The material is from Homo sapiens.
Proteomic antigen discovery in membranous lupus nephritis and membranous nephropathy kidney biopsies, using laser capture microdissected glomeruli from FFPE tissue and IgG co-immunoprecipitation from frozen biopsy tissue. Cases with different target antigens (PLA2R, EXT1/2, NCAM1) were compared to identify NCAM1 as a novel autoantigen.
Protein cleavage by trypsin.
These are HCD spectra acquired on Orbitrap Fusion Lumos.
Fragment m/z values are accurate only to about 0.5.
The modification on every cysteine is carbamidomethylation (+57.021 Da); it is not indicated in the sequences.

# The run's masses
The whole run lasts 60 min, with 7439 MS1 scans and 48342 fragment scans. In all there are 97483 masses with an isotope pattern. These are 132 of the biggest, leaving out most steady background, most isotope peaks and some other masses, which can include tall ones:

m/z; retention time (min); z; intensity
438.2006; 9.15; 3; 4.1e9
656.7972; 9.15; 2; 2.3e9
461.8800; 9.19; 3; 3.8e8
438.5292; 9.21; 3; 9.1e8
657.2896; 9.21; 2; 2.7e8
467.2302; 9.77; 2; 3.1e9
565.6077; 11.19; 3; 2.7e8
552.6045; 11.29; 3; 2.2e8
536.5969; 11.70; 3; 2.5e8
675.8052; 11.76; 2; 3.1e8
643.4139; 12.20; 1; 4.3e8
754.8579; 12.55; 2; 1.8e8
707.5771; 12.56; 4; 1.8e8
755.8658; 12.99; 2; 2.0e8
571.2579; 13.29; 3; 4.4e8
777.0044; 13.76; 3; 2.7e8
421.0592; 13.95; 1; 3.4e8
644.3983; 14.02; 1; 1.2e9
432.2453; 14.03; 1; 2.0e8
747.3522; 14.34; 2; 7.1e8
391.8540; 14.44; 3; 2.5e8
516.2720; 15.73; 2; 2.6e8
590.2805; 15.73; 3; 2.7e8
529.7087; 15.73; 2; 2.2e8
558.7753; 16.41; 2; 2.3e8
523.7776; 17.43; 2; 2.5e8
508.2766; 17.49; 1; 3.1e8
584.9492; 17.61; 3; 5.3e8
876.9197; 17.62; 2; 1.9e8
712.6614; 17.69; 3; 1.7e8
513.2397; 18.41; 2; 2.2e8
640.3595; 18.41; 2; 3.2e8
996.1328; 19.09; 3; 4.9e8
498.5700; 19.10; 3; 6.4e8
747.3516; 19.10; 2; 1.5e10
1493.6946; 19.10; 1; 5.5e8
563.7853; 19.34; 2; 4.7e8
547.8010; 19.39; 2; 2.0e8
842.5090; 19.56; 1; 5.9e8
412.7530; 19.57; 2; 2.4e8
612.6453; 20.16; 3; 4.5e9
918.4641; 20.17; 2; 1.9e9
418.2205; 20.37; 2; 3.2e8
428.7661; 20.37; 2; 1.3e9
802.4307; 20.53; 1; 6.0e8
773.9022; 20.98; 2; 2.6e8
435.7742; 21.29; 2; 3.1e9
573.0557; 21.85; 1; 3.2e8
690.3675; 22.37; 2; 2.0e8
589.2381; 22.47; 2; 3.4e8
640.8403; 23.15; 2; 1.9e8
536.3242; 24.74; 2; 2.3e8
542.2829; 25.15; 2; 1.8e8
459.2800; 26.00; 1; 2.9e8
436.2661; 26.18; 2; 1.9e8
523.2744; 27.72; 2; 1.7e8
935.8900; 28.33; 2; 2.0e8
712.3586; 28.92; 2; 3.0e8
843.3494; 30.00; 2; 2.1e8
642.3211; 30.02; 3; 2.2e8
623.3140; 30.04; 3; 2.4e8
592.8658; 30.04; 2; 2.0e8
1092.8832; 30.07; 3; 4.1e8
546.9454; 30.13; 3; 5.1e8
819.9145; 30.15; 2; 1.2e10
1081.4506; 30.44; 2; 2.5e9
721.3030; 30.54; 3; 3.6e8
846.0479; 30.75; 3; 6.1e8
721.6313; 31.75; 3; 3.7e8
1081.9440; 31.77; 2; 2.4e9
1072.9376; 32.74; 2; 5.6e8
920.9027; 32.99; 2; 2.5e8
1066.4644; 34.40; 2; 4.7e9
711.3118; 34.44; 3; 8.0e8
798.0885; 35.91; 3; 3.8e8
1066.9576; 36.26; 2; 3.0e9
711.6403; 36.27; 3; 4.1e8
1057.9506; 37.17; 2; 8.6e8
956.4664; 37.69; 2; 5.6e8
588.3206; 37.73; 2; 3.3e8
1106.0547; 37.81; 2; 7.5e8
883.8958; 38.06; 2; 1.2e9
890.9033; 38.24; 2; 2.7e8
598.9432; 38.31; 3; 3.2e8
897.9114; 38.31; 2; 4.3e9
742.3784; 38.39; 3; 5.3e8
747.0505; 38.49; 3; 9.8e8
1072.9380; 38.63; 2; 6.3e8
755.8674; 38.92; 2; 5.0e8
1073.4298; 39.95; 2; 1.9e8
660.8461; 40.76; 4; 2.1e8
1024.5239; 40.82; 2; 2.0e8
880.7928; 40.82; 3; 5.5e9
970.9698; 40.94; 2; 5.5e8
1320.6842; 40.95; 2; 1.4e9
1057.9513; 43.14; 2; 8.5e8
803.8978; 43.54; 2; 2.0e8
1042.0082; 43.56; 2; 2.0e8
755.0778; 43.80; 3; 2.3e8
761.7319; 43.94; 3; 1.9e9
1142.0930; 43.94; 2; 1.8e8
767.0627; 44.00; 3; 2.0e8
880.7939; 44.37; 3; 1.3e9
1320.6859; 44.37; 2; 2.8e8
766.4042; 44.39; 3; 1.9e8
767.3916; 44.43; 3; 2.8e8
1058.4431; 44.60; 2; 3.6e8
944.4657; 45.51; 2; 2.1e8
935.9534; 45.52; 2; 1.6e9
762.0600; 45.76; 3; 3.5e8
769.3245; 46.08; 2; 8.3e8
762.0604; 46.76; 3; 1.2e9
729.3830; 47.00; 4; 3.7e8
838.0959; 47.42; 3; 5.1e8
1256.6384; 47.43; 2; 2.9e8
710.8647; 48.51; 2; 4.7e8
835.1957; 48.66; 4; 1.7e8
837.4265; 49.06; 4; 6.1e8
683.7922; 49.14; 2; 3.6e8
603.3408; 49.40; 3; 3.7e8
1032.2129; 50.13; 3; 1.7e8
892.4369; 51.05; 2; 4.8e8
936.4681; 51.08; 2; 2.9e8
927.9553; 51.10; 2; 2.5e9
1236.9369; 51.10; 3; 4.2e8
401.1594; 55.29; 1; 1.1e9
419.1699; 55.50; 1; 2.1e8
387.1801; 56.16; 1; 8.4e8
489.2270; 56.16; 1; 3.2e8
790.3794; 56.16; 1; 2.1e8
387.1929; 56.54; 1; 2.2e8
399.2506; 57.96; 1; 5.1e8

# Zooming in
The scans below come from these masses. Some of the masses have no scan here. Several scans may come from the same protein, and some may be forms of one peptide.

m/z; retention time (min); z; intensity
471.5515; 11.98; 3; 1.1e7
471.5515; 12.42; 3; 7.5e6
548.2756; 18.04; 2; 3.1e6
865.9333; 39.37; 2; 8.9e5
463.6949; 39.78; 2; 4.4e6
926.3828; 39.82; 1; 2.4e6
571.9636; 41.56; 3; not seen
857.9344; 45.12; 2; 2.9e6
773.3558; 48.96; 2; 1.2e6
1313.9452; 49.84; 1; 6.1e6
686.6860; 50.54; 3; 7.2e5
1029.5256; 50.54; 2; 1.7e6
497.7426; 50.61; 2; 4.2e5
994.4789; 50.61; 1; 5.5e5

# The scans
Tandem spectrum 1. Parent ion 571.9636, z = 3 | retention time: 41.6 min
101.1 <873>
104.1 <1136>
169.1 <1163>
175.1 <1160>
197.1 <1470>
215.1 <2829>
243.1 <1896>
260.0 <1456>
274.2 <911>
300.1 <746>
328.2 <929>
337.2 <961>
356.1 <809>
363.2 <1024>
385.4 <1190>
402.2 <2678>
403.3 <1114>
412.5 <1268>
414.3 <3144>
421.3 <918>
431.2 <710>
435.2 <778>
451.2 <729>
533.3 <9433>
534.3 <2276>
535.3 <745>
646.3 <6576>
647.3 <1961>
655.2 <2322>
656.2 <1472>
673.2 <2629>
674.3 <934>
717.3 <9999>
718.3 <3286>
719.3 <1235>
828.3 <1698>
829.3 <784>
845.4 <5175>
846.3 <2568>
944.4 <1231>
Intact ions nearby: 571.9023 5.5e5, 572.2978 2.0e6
Match: EIMQNGPVQAIMQVR (confidence 0.99)
Peak assignments: 104.1 (immonium M); 175.1 (y1); 215.1 (a2); 243.1 (b2); 274.2 (y2); 337.2 (b6++); 356.1 (b3-H2O); 402.2 (y3); 435.2 (b8++); 533.3 (y4); 534.3 (y4 isotope); 646.3 (y5); 647.3 (y5 isotope); 655.2 (b6-H2O); 673.2 (b6); 674.3 (b6 isotope); 717.3 (y6); 718.3 (y6 isotope); 845.4 (y7); 846.3 (y7 isotope); 944.4 (y8)

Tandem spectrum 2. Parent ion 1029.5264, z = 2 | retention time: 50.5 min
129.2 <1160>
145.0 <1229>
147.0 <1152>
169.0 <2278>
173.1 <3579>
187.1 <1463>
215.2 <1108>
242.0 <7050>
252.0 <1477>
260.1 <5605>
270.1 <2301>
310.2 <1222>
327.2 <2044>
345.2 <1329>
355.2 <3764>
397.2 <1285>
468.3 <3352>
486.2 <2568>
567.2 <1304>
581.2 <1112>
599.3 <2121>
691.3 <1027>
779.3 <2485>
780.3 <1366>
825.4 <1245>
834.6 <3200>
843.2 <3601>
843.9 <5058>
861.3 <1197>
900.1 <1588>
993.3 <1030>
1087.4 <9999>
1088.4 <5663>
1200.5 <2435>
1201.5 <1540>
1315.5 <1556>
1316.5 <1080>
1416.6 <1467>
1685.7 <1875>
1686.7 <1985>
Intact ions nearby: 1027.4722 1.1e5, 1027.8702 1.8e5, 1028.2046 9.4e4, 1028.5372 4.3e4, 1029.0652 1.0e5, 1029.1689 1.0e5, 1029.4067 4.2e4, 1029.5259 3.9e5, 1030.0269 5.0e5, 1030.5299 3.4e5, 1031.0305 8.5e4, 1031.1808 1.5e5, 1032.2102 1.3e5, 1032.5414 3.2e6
Match: TASLPATTDLPEFFVASYK (confidence 0.99)
Peak assignments: 145.0 (a2); 147.0 (y1); 173.1 (b2); 242.0 (b3-H2O); 260.1 (b3); 310.2 (y2); 345.2 (a4); 355.2 (b4-H2O); 397.2 (y3); 468.3 (y4); 567.2 (y5); 834.6 (y15-H2O++); 843.9 (y15++); 861.3 (y7); 900.1 (y16++); 1087.4 (y9); 1088.4 (y9 isotope); 1200.5 (y10); 1201.5 (y10 isotope); 1315.5 (y11); 1316.5 (y11 isotope); 1416.6 (y12); 1685.7 (y15); 1686.7 (y15 isotope)

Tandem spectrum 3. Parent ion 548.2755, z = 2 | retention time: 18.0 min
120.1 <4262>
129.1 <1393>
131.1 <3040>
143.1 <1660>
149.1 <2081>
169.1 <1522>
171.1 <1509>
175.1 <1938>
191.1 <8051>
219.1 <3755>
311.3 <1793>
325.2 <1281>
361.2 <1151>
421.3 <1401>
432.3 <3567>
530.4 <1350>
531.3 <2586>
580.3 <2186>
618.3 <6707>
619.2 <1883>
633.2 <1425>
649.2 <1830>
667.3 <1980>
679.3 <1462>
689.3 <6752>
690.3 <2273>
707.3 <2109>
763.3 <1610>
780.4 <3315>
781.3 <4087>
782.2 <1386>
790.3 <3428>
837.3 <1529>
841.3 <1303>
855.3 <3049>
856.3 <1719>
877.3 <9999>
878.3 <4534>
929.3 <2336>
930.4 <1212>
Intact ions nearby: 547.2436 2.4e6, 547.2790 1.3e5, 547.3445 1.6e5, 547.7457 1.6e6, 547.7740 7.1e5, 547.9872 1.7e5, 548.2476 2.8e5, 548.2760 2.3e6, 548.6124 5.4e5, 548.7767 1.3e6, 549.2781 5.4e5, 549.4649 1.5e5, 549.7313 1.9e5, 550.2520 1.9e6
Match: AFSTASVAADR (confidence 0.99)
Peak assignments: 120.1 (immonium F); 175.1 (y1); 191.1 (a2); 219.1 (b2); 361.2 (y3); 432.3 (y4); 531.3 (y5); 618.3 (y6); 619.2 (y6 isotope); 689.3 (y7); 690.3 (y7 isotope); 707.3 (a8); 790.3 (y8); 877.3 (y9); 878.3 (y9 isotope)

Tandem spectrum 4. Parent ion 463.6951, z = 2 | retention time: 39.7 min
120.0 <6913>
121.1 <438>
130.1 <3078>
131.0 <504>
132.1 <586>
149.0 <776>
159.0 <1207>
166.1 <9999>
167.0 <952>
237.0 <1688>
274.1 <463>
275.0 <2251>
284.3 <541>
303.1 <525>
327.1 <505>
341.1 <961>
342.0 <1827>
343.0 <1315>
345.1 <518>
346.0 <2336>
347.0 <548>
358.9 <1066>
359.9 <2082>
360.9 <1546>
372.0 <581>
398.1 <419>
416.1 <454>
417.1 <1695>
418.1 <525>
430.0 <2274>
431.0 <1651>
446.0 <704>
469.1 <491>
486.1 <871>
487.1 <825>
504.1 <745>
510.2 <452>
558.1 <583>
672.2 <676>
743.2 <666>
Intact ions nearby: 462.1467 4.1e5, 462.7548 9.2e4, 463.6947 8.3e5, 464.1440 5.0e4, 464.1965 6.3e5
Match: NCAASWAF (confidence 0.99)
Peak assignments: 120.0 (immonium F); 149.0 (y1-NH3); 159.0 (immonium W); 166.1 (y1); 237.0 (y2); 275.0 (b2); 346.0 (b3); 417.1 (b4); 418.1 (b4 isotope); 486.1 (b5-H2O); 504.1 (b5); 510.2 (y4); 672.2 (b6-H2O); 743.2 (b7-H2O)

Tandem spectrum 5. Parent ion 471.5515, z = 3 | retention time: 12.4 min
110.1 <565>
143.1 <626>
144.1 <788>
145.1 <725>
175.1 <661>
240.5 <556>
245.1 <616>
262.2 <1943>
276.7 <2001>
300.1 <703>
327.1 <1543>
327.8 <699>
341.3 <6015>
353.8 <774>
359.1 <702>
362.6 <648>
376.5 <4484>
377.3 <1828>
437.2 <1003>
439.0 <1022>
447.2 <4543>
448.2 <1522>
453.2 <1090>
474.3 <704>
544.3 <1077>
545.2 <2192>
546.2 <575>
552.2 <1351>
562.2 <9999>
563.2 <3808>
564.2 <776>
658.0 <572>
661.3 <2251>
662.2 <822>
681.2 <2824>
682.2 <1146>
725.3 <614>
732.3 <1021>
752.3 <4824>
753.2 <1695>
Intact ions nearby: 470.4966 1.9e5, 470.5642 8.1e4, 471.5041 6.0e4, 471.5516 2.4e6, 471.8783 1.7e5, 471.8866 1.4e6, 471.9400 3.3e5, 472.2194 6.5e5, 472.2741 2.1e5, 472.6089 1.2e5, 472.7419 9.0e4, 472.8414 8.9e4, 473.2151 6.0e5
Match: not identified

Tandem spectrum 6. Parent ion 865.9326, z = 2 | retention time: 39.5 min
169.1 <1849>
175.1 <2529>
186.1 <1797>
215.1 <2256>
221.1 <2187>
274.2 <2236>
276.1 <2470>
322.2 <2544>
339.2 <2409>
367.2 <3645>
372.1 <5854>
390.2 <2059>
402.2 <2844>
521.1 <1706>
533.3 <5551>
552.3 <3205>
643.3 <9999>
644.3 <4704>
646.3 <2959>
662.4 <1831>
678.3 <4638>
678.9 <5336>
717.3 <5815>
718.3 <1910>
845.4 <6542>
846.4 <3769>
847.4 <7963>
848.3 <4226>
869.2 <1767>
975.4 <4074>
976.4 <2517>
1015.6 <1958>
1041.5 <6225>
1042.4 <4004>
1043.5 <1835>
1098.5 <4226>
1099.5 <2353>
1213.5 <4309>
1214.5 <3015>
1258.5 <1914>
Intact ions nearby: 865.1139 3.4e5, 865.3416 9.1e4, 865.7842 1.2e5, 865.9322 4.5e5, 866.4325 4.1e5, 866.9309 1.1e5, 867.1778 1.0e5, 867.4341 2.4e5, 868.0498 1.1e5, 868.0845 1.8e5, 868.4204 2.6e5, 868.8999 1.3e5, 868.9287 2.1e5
Against scan 1, this peptide measures about 16.98 Da heavier. The peaks in common include scan 1's y1, y2, y3, y4, y5, y6 and y7.
Match: EIM(+15.99)QN(+0.98)GPVQAIMQVR (confidence 0.98)
Peak assignments: 175.1 (y1); 215.1 (a2); 274.2 (y2); 372.1 (b3-H2O); 390.2 (b3); 402.2 (y3); 521.1 (y9++); 533.3 (y4); 646.3 (y5); 717.3 (y6); 718.3 (y6 isotope); 845.4 (y7); 846.4 (y7 isotope); 869.2 (b8-NH3); 1041.5 (y9); 1042.4 (y9 isotope); 1098.5 (y10); 1099.5 (y10 isotope); 1213.5 (y11); 1214.5 (y11 isotope)

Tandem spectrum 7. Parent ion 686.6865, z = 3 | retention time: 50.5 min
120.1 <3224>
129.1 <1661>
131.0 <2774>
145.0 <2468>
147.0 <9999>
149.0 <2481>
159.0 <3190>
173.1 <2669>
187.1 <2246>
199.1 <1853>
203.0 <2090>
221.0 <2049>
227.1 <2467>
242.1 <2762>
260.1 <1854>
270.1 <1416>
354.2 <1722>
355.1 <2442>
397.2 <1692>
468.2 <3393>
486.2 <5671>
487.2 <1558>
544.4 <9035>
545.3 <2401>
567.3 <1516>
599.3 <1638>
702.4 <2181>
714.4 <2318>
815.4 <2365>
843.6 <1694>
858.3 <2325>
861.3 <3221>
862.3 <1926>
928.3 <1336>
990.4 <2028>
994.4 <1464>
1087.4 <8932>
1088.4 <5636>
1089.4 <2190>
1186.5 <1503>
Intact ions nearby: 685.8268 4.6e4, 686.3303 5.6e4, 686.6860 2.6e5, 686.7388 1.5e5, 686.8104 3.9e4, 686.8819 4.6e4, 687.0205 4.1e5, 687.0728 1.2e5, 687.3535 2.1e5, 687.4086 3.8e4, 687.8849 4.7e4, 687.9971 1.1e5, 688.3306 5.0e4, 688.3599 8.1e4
The same neutral mass as scan 2, in a different charge state and at about the same time. The peaks in common include that scan's b3, y1, y3, y4, y5, y7, y9 and y15++.
Match: TASLPATTDLPEFFVASYK (confidence 0.99)
Peak assignments: 120.1 (immonium F); 129.1 (y1-H2O); 145.0 (a2); 147.0 (y1); 173.1 (b2); 187.1 (b4++); 199.1 (y3++); 242.1 (b3-H2O); 260.1 (b3); 355.1 (b4-H2O); 397.2 (y3); 468.2 (y4); 486.2 (b10++); 544.4 (y9++); 567.3 (y5); 599.3 (b12++); 714.4 (y6); 843.6 (y15++); 858.3 (b9); 861.3 (y7); 862.3 (y7 isotope); 990.4 (y8); 1087.4 (y9); 1088.4 (y9 isotope)

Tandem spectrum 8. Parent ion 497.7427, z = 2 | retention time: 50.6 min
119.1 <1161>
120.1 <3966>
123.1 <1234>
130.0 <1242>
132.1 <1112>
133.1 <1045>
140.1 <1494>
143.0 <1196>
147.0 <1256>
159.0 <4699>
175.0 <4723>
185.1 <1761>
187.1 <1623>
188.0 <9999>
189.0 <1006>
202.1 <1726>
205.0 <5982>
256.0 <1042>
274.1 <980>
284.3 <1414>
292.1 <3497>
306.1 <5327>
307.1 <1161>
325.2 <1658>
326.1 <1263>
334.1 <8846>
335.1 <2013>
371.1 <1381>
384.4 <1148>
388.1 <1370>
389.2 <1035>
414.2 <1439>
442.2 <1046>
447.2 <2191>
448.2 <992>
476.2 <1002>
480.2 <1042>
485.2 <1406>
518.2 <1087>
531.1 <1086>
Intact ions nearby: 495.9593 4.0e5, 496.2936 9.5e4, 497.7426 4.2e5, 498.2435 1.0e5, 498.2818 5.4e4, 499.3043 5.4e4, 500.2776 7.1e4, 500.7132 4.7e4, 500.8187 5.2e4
Match: FWIAANSW (confidence 0.99)
Peak assignments: 159.0 (immonium W); 187.1 (y1-H2O); 205.0 (y1); 274.1 (y2-H2O); 292.1 (y2); 306.1 (a2); 334.1 (b2); 447.2 (b3); 518.2 (b4)

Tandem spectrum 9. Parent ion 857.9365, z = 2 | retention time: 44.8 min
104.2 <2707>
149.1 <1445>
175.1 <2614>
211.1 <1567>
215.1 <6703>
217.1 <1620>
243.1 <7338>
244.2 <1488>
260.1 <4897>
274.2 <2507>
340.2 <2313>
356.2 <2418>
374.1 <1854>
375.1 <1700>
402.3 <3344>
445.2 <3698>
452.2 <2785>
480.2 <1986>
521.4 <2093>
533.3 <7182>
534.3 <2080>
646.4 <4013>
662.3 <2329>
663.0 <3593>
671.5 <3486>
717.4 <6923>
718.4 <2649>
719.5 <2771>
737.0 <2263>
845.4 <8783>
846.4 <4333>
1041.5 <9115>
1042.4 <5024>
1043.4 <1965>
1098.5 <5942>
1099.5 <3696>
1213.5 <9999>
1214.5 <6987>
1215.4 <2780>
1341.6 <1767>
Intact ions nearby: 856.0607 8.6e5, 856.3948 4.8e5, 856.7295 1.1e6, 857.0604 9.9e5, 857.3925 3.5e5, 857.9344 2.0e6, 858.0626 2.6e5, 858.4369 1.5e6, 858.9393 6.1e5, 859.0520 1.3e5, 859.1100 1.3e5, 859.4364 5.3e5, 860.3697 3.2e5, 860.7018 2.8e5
Compared with scan 1, this peptide measures about 0.99 Da heavier. The peaks in common include that scan's b2, y1, y2, y3, y4, y5, y6 and y7.
Match: EIMQN(+0.98)GPVQAIMQVR (confidence 0.95)
Peak assignments: 104.2 (immonium M); 175.1 (y1); 215.1 (a2); 243.1 (b2); 274.2 (y2); 356.2 (b3-H2O); 374.1 (b3); 402.3 (y3); 521.4 (y9++); 533.3 (y4); 534.3 (y4 isotope); 646.4 (y5); 671.5 (y12++); 717.4 (y6); 718.4 (y6 isotope); 737.0 (y13++); 845.4 (y7); 846.4 (y7 isotope); 1041.5 (y9); 1042.4 (y9 isotope); 1098.5 (y10); 1099.5 (y10 isotope); 1213.5 (y11); 1214.5 (y11 isotope); 1341.6 (y12)

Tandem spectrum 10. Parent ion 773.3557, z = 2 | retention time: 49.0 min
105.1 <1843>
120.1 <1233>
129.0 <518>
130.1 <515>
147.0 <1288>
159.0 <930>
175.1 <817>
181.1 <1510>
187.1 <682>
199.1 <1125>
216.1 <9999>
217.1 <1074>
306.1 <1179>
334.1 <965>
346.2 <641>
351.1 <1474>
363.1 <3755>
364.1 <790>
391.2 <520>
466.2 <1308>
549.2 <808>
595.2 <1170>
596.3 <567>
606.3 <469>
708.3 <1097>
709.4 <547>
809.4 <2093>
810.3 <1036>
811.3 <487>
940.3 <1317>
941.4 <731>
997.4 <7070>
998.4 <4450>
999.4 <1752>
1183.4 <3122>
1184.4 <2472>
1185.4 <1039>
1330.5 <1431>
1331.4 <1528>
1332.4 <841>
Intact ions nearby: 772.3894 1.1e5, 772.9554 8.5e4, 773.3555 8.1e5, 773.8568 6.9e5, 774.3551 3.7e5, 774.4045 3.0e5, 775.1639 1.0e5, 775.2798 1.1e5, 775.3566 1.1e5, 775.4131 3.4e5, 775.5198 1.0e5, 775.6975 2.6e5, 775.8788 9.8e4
Match: SQFWGMTLEDGFK (confidence 0.99)
Peak assignments: 120.1 (immonium F); 129.0 (y1-H2O); 147.0 (y1); 159.0 (immonium W); 199.1 (b2-NH3); 216.1 (b2); 334.1 (y3-NH3); 346.2 (b3-NH3); 351.1 (y3); 363.1 (b3); 364.1 (b3 isotope); 466.2 (y4); 549.2 (b4); 595.2 (y5); 596.3 (y5 isotope); 606.3 (b5); 708.3 (y6); 709.4 (y6 isotope); 809.4 (y7); 810.3 (y7 isotope); 940.3 (y8); 941.4 (y8 isotope); 997.4 (y9); 998.4 (y9 isotope); 1183.4 (y10); 1184.4 (y10 isotope); 1330.5 (y11)

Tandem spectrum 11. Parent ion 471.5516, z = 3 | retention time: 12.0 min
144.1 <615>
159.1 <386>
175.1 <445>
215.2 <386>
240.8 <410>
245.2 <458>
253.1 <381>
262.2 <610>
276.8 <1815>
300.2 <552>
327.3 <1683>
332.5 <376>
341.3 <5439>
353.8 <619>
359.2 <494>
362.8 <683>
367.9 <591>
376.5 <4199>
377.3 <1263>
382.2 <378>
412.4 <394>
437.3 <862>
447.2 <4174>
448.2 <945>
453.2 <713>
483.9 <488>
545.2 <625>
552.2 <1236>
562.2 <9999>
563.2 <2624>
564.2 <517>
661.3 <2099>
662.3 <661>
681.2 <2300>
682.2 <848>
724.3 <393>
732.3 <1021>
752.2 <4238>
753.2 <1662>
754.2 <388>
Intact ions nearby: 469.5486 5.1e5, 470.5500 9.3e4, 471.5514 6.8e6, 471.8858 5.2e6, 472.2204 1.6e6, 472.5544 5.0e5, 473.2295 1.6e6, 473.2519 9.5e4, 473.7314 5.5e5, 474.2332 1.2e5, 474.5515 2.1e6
Match: not identified

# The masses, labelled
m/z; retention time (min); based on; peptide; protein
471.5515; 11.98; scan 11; not assigned; -
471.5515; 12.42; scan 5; not assigned; -
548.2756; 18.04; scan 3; AFSTASVAADR; TINAG
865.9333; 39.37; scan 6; EIM(+15.99)QN(+0.98)GPVQAIMQVR; TINAG
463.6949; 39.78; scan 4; NCAASWAF; TINAG
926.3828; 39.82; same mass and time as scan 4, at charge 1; NCAASWAF; TINAG
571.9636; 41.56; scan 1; EIMQNGPVQAIMQVR; TINAG
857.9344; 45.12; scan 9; EIMQN(+0.98)GPVQAIMQVR; TINAG
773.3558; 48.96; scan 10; SQFWGMTLEDGFK; TINAG
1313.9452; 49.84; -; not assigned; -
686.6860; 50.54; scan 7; TASLPATTDLPEFFVASYK; TINAG
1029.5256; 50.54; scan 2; TASLPATTDLPEFFVASYK; TINAG
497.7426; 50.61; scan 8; FWIAANSW; TINAG
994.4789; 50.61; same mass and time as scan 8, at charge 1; FWIAANSW; TINAG

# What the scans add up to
- Scans 1, 2, 3, 4, 6, 7, 8, 9 and 10: 6 peptides of Tubulointerstitial nephritis antigen (TINAG, Q9UJW2). These scans cover residues 177-189, 208-226, 239-255, 367-381 and 431-438 of its 476 residues.